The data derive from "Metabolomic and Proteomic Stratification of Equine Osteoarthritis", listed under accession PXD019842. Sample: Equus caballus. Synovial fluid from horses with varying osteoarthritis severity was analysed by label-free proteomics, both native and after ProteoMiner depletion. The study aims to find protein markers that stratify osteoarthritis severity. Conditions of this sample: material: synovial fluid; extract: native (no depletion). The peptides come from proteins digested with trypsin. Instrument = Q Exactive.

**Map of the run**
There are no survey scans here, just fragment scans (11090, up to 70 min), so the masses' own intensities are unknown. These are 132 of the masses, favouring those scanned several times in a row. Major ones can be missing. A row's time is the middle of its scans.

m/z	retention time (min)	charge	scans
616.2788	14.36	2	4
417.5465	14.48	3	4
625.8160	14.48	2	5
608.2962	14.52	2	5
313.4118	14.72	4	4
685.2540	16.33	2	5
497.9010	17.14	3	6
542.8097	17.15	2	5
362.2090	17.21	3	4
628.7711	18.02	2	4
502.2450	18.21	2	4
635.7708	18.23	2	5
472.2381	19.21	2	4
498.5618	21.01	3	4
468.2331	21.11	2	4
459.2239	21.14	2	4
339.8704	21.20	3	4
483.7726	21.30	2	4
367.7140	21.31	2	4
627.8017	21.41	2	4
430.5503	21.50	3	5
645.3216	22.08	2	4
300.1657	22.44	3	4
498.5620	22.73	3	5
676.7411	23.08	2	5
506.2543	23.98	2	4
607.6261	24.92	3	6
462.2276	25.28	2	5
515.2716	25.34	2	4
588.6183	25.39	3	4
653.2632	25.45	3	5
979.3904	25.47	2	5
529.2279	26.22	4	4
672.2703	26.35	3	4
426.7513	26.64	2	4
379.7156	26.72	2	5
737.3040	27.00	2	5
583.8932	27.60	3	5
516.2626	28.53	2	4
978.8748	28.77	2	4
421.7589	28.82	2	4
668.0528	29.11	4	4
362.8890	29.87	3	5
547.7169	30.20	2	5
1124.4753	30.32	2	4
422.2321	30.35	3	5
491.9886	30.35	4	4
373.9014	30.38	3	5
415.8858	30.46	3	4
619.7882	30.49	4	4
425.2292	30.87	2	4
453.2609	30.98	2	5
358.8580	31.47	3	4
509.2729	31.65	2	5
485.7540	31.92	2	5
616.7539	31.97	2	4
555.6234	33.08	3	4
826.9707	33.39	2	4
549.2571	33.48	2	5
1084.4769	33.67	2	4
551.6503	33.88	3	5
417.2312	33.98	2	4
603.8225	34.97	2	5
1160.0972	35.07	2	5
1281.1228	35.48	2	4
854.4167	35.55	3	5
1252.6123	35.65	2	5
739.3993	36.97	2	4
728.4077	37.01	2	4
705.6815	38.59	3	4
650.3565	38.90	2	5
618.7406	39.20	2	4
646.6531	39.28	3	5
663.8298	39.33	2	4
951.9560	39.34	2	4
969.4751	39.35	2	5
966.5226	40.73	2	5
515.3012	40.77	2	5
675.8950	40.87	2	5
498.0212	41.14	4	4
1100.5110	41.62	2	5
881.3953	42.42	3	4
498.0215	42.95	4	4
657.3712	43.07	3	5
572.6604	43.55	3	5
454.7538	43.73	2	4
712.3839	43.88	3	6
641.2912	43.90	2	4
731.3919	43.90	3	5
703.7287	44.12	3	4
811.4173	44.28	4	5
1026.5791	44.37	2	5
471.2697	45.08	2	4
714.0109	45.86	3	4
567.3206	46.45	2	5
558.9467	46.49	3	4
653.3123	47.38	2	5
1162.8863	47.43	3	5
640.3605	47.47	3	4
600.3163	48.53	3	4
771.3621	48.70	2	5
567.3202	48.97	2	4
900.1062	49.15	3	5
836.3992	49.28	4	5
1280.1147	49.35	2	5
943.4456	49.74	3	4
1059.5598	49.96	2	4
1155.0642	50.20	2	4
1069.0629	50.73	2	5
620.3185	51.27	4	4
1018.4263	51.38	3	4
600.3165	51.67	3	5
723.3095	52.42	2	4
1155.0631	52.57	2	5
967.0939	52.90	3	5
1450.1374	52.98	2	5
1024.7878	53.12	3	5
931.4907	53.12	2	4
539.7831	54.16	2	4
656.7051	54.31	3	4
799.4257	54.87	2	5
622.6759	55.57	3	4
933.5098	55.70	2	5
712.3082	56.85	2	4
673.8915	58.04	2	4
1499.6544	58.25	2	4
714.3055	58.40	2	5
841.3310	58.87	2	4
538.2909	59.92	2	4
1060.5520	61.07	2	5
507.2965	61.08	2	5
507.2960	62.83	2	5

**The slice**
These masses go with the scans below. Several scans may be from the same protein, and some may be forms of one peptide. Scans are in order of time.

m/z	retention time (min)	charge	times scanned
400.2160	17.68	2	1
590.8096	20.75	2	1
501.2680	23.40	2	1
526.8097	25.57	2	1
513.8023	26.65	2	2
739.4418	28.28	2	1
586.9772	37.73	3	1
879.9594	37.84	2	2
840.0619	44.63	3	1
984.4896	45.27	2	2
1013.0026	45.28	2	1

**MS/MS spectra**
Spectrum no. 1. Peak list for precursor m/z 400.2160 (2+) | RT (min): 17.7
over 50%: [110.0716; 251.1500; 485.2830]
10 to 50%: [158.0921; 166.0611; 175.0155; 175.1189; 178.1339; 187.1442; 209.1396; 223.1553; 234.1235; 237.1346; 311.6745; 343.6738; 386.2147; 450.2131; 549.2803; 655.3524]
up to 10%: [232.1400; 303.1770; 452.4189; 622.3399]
Sequences that fit:
* LHVM[Oxidation]AGR, probability 0.99
Protein: Hemopexin (HPX, F6X1I8)
Annotation: {"110.0716": "H immonium", "158.0921": "y1-NH3", "175.1189": "y1", "209.1396": "int(HV-CO)", "223.1553": "a2", "232.1400": "y2", "237.1346": "int(HV)", "251.1500": "b2", "303.1770": "y3", "311.6745": "y6-CH4SO++", "343.6738": "y6++", "386.2147": "y4-CH4SO", "450.2131": "y4", "485.2830": "y5-CH4SO", "549.2803": "y5", "622.3399": "y6-CH4SO"}

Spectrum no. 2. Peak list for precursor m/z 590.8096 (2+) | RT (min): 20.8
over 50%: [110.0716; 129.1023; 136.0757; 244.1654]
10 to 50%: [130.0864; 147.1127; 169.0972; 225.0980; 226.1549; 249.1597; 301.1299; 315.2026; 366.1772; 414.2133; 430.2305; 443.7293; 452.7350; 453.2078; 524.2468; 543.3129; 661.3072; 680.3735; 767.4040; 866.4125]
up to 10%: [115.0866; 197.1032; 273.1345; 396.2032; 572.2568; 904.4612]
Sequences that fit:
* IYHSHIDAPK, probability 0.99
Protein: Ceruloplasmin (CP, F6PQ46)
Annotation: {"110.0716": "H immonium", "129.1023": "y1-H2O", "130.0864": "y1-NH3", "136.0757": "Y immonium", "147.1127": "y1", "169.0972": "int(AP)", "197.1032": "int(HS-CO)", "225.0980": "int(HS)", "226.1549": "y2-H2O", "244.1654": "y2", "249.1597": "a2", "273.1345": "int(YH-CO)", "301.1299": "int(YH)", "315.2026": "y3", "366.1772": "int(HID)", "396.2032": "b3-H2O", "414.2133": "b3", "430.2305": "y4", "443.7293": "y8-H2O++", "452.7350": "y8++", "453.2078": "int(SHID)", "543.3129": "y5", "680.3735": "y6", "767.4040": "y7", "866.4125": "b7", "904.4612": "y8"}

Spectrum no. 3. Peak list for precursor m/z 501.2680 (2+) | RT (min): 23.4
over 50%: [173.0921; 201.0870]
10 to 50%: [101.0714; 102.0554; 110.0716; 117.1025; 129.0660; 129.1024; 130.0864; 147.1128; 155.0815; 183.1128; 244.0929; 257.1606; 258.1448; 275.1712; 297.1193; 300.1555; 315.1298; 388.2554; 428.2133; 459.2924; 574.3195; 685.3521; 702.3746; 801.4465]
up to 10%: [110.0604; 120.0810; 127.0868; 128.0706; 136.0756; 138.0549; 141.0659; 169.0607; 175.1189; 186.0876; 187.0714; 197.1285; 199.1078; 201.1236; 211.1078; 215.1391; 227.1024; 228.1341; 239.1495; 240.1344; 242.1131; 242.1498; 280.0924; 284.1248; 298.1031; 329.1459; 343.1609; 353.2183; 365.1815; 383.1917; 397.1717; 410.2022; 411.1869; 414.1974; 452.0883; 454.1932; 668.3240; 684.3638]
Sequences that fit:
* AEVQDALQK, probability 0.99
Protein: C4a anaphylatoxin (LOC100059239, A0A9L0R7H5)
Annotation: {"101.0714": "Q immonium", "102.0554": "E immonium", "129.1024": "y1-H2O", "130.0864": "y1-NH3", "147.1128": "y1", "173.0921": "a2", "187.0714": "int(DA)", "201.0870": "b2", "228.1341": "int(VQ)", "242.1498": "int(LQ)", "244.0929": "int(QD)", "257.1606": "y2-H2O", "258.1448": "y2-NH3", "275.1712": "y2", "300.1555": "b3", "315.1298": "int(QDA)", "343.1609": "int(VQD)", "388.2554": "y3", "410.2022": "b4-H2O", "411.1869": "b4-NH3", "414.1974": "int(VQDA)", "428.2133": "b4", "459.2924": "y4", "574.3195": "y5", "684.3638": "y6-H2O", "685.3521": "y6-NH3", "702.3746": "y6", "801.4465": "y7"}

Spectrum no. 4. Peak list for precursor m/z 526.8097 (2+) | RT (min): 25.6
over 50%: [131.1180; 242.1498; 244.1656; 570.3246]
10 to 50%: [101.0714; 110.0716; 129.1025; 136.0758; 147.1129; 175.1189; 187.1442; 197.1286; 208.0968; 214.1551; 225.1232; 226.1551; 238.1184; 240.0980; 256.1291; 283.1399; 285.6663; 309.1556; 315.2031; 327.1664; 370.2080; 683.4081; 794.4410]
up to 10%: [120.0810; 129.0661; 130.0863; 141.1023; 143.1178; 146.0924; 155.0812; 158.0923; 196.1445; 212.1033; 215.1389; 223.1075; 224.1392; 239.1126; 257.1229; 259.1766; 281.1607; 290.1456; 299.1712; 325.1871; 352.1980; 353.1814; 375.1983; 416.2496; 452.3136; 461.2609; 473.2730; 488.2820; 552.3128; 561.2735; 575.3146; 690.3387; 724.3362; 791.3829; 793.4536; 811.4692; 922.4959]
Sequences that fit:
* LQQIPGTAPK, probability 0.99
Protein: a variant or close relative of Immmunoglobulin lambda light chain variable region (IGL, A0A0A1E981)
Annotation: {"101.0714": "Q immonium", "129.1025": "y1-H2O", "130.0863": "y1-NH3", "147.1129": "y1", "155.0812": "int(PG)", "214.1551": "a2", "224.1392": "b2-H2O", "225.1232": "b2-NH3", "226.1551": "y2-H2O", "238.1184": "int(PGT-H2O)", "242.1498": "b2", "244.1656": "y2", "256.1291": "int(PGT)", "257.1229": "int(QQ)", "285.6663": "y6++", "315.2031": "y3", "327.1664": "int(PGTA)", "352.1980": "b3-H2O", "353.1814": "b3-NH3", "370.2080": "b3", "416.2496": "y4", "461.2609": "y9-H2O++", "473.2730": "y5", "552.3128": "y6-H2O", "570.3246": "y6", "683.4081": "y7", "793.4536": "y8-H2O", "794.4410": "y8-NH3", "811.4692": "y8", "922.4959": "y9-NH3"}

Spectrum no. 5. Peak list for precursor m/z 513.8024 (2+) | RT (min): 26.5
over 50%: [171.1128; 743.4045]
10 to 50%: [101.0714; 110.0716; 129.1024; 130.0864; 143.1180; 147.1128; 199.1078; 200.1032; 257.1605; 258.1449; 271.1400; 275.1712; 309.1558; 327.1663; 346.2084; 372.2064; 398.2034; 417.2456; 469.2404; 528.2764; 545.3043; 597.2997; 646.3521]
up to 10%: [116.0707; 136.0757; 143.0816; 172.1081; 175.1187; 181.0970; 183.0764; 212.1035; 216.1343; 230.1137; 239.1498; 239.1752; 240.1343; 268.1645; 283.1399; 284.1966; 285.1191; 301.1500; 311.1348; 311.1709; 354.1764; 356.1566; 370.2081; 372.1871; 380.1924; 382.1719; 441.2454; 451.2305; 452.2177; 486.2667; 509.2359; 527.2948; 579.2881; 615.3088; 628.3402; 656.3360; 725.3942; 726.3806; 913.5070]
Sequences that fit:
* IGIPTQAAQK, probability 0.99
Protein: Carboxylic ester hydrolase (LOC100050685, A0A9L0SFT5)
Annotation: {"101.0714": "Q immonium", "129.1024": "y1-H2O", "130.0864": "y1-NH3", "143.0816": "int(AA)", "143.1180": "a2", "147.1128": "y1", "171.1128": "b2", "172.1081": "int(QA-CO)", "181.0970": "int(PT-H2O)", "199.1078": "int(PT)", "200.1032": "int(QA)", "212.1035": "int(TQ-H2O)", "230.1137": "int(TQ)", "257.1605": "y2-H2O", "258.1449": "y2-NH3", "268.1645": "int(GIP)", "271.1400": "int(QAA)", "275.1712": "y2", "283.1399": "int(TQA-H2O)", "284.1966": "b3", "301.1500": "int(TQA)", "309.1558": "int(PTQ-H2O)", "327.1663": "int(PTQ)", "346.2084": "y3", "372.1871": "int(TQAA)", "372.2064": "y7++", "398.2034": "int(PTQA)", "417.2456": "y4", "469.2404": "int(PTQAA)", "528.2764": "y5-NH3", "545.3043": "y5", "597.2997": "int(PTQAAQ)", "628.3402": "y6-H2O", "646.3521": "y6", "725.3942": "y7-H2O", "726.3806": "y7-NH3", "743.4045": "y7", "913.5070": "y9"}

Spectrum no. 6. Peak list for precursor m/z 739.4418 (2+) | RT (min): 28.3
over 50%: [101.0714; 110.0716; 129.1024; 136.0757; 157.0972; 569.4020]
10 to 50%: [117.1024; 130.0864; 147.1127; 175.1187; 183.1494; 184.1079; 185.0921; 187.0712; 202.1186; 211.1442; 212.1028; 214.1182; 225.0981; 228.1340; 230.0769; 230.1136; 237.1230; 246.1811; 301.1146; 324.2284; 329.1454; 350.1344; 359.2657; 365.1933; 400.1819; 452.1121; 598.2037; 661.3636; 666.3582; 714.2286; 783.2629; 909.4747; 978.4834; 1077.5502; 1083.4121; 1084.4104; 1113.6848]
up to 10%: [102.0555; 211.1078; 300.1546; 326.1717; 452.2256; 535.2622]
Sequences that fit:
* VQHSTLKDPLIVK, probability 0.99
Protein: Beta-2-microglobulin (B2M, P30441)
Annotation: {"101.0714": "Q immonium", "110.0716": "H immonium", "129.1024": "y1-H2O", "130.0864": "y1-NH3", "147.1127": "y1", "211.1078": "b2-NH3", "228.1340": "b2", "246.1811": "y2", "324.2284": "int(PLI)", "326.1717": "int(DPL)", "359.2657": "y3", "365.1933": "b3", "452.2256": "b4", "535.2622": "b5-H2O", "569.4020": "y5", "666.3582": "b6", "909.4747": "b8", "1113.6848": "y10"}

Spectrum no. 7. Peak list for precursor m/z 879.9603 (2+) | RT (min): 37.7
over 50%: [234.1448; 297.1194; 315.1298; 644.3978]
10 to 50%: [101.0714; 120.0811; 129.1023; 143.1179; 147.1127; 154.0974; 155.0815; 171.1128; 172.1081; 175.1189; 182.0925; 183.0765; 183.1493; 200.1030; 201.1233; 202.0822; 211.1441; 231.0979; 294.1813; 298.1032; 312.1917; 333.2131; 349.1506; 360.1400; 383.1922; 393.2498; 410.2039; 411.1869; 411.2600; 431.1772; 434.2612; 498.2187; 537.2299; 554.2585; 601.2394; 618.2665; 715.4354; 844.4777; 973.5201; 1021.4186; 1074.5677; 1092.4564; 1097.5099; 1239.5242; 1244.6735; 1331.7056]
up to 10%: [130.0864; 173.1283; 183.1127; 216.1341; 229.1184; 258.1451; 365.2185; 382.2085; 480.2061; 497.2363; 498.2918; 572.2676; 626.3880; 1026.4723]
Sequences that fit:
* QADLSGITEEAPLTVSK, probability 0.99
Protein: a variant or close relative of Serpin family A member 1 (SERPINA1, F7CYP1)
Annotation: {"101.0714": "a1", "129.1023": "y1-H2O", "130.0864": "y1-NH3", "147.1127": "y1", "172.1081": "a2", "173.1283": "int(LS-CO)", "182.0925": "b2-H2O", "183.0765": "b2-NH3", "183.1127": "int(LS-H2O)", "183.1493": "int(PL-CO)", "200.1030": "b2", "201.1233": "int(LS)", "211.1441": "int(PL)", "216.1341": "y2-H2O", "229.1184": "int(DL)", "231.0979": "int(TE)", "234.1448": "y2", "294.1813": "int(PLT-H2O)", "297.1194": "b3-H2O", "298.1032": "b3-NH3", "312.1917": "int(PLT)", "315.1298": "b3", "333.2131": "y3", "360.1400": "int(TEE)", "410.2039": "b4-H2O", "411.1869": "b4-NH3", "411.2600": "int(PLTV)", "431.1772": "int(TEEA)", "434.2612": "y4", "497.2363": "b5-H2O", "498.2187": "b5-NH3", "498.2918": "int(PLTVS)", "554.2585": "b6-H2O", "572.2676": "b6", "626.3880": "y6-H2O", "644.3978": "y6", "715.4354": "y7", "844.4777": "y8", "973.5201": "y9", "1026.4723": "b10-H2O", "1074.5677": "y10", "1097.5099": "b11-H2O", "1244.6735": "y12", "1331.7056": "y13"}
Likely co-fragmented peptide: AVSNFFAGSC[Carbamidomethyl]VPC[Carbamidomethyl]ADR (2+), giving b2 171.1128, y1 175.1189, b3 258.1451, y5 618.2665, y9 1021.4186, y10 1092.4564, y11 1239.5242

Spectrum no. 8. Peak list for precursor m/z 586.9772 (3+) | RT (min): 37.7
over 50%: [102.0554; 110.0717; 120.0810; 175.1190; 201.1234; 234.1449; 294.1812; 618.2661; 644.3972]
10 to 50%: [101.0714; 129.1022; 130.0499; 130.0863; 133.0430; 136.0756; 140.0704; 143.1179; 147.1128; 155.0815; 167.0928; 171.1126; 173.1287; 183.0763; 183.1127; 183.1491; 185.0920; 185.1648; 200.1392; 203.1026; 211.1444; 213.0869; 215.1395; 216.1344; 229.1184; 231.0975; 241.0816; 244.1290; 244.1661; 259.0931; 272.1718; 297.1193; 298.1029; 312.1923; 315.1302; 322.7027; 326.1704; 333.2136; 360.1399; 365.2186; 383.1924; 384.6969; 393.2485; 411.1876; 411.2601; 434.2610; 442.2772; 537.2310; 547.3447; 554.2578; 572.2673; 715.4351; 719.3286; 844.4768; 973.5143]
The same neutral mass as scan 7, in a different charge state and at about the same time. Recurring here: that scan's y1, y2, y3, y4, y6, y7, y8 and y9.
Sequences that fit:
* QADLSGITEEAPLTVSK, probability 0.99
Protein: a variant or close relative of Serpin family A member 1 (SERPINA1, F7CYP1)
Annotation: {"101.0714": "a1", "102.0554": "E immonium", "129.1022": "y1-H2O", "130.0863": "y1-NH3", "147.1128": "y1", "183.0763": "b2-NH3", "216.1344": "y2-H2O", "234.1449": "y2", "294.1812": "int(PLT-H2O)", "297.1193": "b3-H2O", "298.1029": "b3-NH3", "312.1923": "int(PLT)", "315.1302": "b3", "322.7027": "y6++", "333.2136": "y3", "360.1399": "int(TEE)", "411.1876": "b4-NH3", "411.2601": "int(PLTV)", "434.2610": "y4", "547.3447": "y5", "554.2578": "b6-H2O", "572.2673": "b6", "644.3972": "y6", "715.4351": "y7", "844.4768": "y8", "973.5143": "y9"}

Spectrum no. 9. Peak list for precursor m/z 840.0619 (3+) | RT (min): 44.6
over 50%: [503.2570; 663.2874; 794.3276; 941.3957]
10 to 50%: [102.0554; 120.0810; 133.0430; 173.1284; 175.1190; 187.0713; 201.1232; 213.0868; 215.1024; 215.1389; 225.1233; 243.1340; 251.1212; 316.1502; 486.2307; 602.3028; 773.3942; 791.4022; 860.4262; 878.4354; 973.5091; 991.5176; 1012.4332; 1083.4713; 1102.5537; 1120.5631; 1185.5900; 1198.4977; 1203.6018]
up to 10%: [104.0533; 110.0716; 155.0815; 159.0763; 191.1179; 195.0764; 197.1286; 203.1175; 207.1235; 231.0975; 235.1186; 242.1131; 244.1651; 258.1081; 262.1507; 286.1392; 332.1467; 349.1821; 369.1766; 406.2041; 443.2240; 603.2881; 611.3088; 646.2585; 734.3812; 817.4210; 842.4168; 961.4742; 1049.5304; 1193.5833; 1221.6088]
Sequences that fit:
* ELGSPHGISLETVDAAFMC[Carbamidomethyl]PGSSR, probability 0.99
Protein: Hemopexin (HPX, F6X1I8)
Annotation: {"102.0554": "a1", "104.0533": "M immonium", "110.0716": "H immonium", "120.0810": "F immonium", "133.0430": "C(cam) immonium", "155.0815": "int(PG)", "159.0763": "int(DA-CO)", "173.1284": "int(IS-CO)", "175.1190": "y1", "187.0713": "int(DA)", "201.1232": "int(IS)", "207.1235": "int(PH-CO)", "213.0868": "int(ET-H2O)", "215.1024": "int(VD)", "215.1389": "a2", "225.1233": "b2-H2O", "231.0975": "int(ET)", "235.1186": "int(PH)", "242.1131": "int(GSP)", "243.1340": "b2", "258.1081": "int(DAA)", "262.1507": "y2", "286.1392": "int(VDA)", "316.1502": "int(TVD)", "332.1467": "y6++", "349.1821": "y3", "369.1766": "b4-H2O", "406.2041": "y4", "486.2307": "y5-NH3", "503.2570": "y5", "602.3028": "b12-H2O++", "603.2881": "b6-H2O", "611.3088": "b12++", "646.2585": "y6-NH3", "663.2874": "y6", "773.3942": "b8-H2O", "791.4022": "b8", "794.3276": "y7", "860.4262": "b9-H2O", "878.4354": "b9", "941.3957": "y8", "973.5091": "b10-H2O", "991.5176": "b10", "1012.4332": "y9", "1083.4713": "y10", "1102.5537": "b11-H2O", "1120.5631": "b11", "1198.4977": "y11", "1203.6018": "b12-H2O", "1221.6088": "b12"}

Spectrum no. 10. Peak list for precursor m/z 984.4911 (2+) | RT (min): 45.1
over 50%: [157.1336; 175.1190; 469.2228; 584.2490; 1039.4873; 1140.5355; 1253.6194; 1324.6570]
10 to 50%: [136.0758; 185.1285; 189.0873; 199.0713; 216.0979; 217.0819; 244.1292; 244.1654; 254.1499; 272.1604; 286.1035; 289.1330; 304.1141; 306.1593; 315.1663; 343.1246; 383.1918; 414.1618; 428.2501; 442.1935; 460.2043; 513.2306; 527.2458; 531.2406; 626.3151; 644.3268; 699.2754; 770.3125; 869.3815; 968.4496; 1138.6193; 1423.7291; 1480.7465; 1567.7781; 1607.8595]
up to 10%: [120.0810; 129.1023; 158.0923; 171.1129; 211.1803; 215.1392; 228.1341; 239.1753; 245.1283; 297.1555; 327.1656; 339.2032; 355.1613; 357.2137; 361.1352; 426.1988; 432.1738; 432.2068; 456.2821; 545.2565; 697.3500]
Sequences that fit:
* AISESGVALTAVVADDYMR, probability 0.99
Protein: Carboxylic ester hydrolase (LOC100050685, A0A9L0SFT5)
Annotation: {"136.0758": "Y immonium", "157.1336": "a2", "158.0923": "y1-NH3", "171.1129": "int(VA)", "175.1190": "y1", "185.1285": "b2", "189.0873": "int(SE-CO)", "199.0713": "int(SE-H2O)", "215.1392": "int(LT)", "217.0819": "int(SE)", "228.1341": "int(GVA)", "244.1292": "int(SGV)", "244.1654": "a3", "254.1499": "b3-H2O", "272.1604": "b3", "286.1035": "int(SES-H2O)", "289.1330": "y2-NH3", "304.1141": "int(SES)", "306.1593": "y2", "315.1663": "int(SGVA)", "357.2137": "int(ALTA)", "361.1352": "int(SESG)", "383.1918": "b4-H2O", "469.2228": "y3", "527.2458": "b6-H2O", "545.2565": "b6", "584.2490": "y4", "626.3151": "b7-H2O", "644.3268": "b7", "697.3500": "b8-H2O", "699.2754": "y5", "770.3125": "y6", "869.3815": "y7", "968.4496": "y8", "1039.4873": "y9", "1140.5355": "y10", "1253.6194": "y11", "1324.6570": "y12", "1423.7291": "y13", "1480.7465": "y14", "1567.7781": "y15"}

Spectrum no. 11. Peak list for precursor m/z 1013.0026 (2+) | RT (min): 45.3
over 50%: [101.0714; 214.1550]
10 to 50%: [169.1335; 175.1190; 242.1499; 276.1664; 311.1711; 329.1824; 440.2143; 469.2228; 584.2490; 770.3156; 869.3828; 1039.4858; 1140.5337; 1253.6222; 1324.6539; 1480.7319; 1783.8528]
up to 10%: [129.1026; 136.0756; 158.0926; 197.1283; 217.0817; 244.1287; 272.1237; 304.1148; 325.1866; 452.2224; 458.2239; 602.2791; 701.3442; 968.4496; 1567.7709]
Against scan 10, the neutral mass is about 57.02 Da heavier. Shared peaks include that scan's y6, y7, y8, y9, y10, y11, y12 and y15. Moved by the same mass: scan 10's b2 to 242.1499, b3 to 329.1824, b6 to 602.2791, b7 to 701.3442.
Sequences that fit:
* [Carbamidomethyl]-AISESGVALTAVVADDYMR, probability 0.70
Protein: Carboxylic ester hydrolase (LOC100050685, A0A9L0SFT5), if the peptide is right
Annotation: {"101.0714": "a1", "136.0756": "Y immonium", "158.0926": "y1-NH3", "175.1190": "y1", "214.1550": "a2", "217.0817": "int(SE)", "242.1499": "b2", "244.1287": "int(SGV)", "304.1148": "int(SES)", "311.1711": "b3-H2O", "329.1824": "b3", "440.2143": "b4-H2O", "458.2239": "b4", "469.2228": "y3", "584.2490": "y4", "602.2791": "b6", "701.3442": "b7", "770.3156": "y6", "869.3828": "y7", "968.4496": "y8", "1039.4858": "y9", "1140.5337": "y10", "1253.6222": "y11", "1324.6539": "y12", "1567.7709": "y15", "1783.8528": "y17"}

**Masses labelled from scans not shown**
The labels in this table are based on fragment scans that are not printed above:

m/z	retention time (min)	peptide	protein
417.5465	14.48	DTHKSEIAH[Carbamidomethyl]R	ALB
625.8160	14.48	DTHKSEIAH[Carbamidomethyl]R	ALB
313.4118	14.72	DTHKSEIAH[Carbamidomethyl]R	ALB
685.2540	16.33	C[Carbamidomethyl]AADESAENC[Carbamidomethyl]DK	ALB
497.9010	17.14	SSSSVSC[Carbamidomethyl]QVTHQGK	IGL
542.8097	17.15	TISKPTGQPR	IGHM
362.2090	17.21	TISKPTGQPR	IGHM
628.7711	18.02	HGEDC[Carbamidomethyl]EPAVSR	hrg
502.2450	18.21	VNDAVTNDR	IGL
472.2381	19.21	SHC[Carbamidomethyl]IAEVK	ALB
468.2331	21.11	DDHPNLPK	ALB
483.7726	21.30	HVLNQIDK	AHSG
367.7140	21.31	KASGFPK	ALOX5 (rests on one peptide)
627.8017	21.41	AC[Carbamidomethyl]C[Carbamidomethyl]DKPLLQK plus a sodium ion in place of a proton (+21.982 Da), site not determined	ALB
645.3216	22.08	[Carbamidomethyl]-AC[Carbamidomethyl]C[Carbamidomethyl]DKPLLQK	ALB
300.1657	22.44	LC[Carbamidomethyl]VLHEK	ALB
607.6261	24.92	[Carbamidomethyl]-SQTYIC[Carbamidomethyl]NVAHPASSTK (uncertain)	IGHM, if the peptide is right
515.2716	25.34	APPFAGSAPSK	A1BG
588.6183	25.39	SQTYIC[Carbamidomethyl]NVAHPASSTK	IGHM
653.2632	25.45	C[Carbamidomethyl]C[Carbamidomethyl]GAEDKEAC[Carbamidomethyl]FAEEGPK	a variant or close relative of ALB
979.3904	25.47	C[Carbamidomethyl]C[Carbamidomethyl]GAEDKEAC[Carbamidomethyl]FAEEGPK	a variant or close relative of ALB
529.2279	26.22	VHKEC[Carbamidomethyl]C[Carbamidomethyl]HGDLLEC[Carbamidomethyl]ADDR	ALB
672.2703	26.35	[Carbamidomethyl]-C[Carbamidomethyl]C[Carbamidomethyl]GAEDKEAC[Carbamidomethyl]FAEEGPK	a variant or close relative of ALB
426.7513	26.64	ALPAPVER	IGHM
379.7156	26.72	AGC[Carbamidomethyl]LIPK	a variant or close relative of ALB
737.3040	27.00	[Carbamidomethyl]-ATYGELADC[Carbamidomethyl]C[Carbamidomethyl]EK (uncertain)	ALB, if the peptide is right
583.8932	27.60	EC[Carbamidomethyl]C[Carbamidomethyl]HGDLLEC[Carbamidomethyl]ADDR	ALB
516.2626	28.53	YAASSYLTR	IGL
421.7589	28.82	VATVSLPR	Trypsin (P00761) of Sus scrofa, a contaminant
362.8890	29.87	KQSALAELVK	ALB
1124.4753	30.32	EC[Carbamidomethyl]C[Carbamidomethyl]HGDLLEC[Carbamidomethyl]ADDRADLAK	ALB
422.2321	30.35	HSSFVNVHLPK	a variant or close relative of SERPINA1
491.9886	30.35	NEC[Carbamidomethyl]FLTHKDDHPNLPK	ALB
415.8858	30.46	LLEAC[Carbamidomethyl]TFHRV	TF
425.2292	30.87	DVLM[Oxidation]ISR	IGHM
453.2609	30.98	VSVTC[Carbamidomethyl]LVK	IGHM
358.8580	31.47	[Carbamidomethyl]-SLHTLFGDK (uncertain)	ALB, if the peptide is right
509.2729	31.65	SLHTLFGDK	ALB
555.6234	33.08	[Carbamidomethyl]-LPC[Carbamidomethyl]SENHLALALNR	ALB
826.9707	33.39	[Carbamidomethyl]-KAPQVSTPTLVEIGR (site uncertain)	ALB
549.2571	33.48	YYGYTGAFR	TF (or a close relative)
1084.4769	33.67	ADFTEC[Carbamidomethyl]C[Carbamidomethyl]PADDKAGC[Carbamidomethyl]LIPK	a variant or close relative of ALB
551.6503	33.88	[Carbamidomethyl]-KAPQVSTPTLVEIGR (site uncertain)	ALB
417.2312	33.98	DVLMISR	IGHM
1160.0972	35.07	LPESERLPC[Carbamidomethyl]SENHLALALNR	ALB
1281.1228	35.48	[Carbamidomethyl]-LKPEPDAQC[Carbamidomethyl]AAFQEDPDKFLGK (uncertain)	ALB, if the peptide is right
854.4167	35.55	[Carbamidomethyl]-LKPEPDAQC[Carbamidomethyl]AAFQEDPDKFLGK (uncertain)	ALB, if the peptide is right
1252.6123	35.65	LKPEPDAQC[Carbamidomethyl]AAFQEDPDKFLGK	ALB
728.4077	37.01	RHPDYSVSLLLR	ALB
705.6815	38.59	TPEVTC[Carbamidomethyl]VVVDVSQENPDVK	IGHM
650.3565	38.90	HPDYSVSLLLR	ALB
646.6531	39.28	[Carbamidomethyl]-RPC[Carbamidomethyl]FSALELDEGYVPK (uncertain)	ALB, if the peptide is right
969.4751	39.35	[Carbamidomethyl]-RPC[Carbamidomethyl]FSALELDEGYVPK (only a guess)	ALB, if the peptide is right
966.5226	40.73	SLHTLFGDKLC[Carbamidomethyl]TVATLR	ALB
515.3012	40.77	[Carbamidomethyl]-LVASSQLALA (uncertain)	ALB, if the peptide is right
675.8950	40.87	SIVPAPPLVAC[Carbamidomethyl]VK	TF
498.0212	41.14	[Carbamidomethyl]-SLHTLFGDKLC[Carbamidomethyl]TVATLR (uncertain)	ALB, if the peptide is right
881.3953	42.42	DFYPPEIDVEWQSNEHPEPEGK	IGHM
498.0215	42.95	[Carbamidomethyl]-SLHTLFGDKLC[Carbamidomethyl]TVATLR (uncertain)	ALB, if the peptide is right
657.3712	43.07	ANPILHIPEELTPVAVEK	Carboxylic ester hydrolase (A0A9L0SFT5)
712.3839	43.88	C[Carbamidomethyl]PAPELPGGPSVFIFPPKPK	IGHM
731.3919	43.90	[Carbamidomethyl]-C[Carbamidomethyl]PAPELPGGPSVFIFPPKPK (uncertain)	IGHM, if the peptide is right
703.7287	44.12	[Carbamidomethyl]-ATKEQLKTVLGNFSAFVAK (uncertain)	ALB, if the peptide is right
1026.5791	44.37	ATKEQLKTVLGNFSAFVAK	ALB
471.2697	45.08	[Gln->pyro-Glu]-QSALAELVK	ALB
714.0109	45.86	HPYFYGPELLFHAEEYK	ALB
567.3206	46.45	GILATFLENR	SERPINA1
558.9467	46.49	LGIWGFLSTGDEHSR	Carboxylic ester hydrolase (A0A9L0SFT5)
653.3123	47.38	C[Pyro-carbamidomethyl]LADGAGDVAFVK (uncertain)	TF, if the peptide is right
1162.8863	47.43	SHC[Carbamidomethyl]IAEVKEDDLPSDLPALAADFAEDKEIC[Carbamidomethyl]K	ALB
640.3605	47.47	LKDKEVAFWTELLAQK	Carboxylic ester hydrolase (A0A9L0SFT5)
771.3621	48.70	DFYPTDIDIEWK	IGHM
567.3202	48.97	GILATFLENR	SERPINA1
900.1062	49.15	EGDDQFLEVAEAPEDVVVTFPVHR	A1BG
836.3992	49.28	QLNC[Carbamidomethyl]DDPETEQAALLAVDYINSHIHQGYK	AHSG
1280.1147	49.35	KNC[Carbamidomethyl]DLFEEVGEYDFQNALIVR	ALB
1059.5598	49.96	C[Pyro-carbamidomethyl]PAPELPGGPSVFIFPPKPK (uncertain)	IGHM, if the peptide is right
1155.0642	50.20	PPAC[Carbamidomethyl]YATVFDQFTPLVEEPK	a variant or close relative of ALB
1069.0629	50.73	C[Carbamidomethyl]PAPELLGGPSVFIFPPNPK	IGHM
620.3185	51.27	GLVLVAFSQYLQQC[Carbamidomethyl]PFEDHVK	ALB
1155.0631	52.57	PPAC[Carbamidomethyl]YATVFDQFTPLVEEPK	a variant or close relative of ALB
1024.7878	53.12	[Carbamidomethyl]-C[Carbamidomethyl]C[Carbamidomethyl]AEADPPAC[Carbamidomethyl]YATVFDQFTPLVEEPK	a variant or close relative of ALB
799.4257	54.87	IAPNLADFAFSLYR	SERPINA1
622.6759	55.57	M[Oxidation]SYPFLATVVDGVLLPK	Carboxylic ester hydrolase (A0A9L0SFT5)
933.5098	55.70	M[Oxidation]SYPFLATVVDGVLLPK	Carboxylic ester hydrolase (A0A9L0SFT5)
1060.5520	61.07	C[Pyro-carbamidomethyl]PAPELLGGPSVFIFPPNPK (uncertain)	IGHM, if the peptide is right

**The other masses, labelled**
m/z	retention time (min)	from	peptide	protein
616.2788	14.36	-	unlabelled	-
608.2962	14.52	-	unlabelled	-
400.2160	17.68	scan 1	LHVM[Oxidation]AGR	HPX
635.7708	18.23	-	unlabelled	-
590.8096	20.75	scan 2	IYHSHIDAPK	Ceruloplasmin (F6PQ46)
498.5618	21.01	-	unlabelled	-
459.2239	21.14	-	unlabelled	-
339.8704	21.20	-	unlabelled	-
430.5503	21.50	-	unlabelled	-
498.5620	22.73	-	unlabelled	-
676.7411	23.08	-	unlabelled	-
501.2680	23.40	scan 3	AEVQDALQK	C4a anaphylatoxin (A0A9L0R7H5)
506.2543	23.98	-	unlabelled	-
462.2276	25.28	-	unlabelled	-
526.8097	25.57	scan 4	LQQIPGTAPK	a variant or close relative of IGL
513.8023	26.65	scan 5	IGIPTQAAQK	Carboxylic ester hydrolase (A0A9L0SFT5)
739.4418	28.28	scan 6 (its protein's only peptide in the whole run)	VQHSTLKDPLIVK	B2M (rests on one peptide)
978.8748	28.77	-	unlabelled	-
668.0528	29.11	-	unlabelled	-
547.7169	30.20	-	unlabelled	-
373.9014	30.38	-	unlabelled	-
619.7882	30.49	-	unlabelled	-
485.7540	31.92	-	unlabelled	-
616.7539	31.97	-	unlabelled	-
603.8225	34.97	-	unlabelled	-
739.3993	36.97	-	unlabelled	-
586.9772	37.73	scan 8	QADLSGITEEAPLTVSK	a variant or close relative of SERPINA1
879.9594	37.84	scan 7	QADLSGITEEAPLTVSK	a variant or close relative of SERPINA1
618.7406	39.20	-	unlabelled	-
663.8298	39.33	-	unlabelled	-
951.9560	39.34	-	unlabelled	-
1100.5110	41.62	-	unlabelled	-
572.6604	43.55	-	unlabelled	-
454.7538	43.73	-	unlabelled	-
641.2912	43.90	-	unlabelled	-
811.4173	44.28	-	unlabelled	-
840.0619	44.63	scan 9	ELGSPHGISLETVDAAFMC[Carbamidomethyl]PGSSR	HPX
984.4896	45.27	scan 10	AISESGVALTAVVADDYMR	Carboxylic ester hydrolase (A0A9L0SFT5)
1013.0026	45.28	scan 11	[Carbamidomethyl]-AISESGVALTAVVADDYMR (uncertain)	Carboxylic ester hydrolase (A0A9L0SFT5), if the peptide is right
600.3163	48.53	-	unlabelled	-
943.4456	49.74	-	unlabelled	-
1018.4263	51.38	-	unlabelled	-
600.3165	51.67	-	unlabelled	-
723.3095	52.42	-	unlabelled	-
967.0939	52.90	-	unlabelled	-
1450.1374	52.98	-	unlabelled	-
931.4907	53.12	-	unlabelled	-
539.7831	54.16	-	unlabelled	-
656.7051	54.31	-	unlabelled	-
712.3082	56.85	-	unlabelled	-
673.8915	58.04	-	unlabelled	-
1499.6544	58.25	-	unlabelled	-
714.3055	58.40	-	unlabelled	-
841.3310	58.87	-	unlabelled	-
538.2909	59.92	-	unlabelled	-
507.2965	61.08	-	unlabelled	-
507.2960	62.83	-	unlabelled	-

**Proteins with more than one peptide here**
- Scans 1 and 9: 2 peptides of Hemopexin (HPX, F6X1I8). These scans cover residues 348-378 of its 462 residues.
- Scans 5 and 10: 2 peptides of Carboxylic ester hydrolase (LOC100050685, A0A9L0SFT5). These scans cover residues 244-262 and 515-524 of its 550 residues. Scan 11 may belong here too.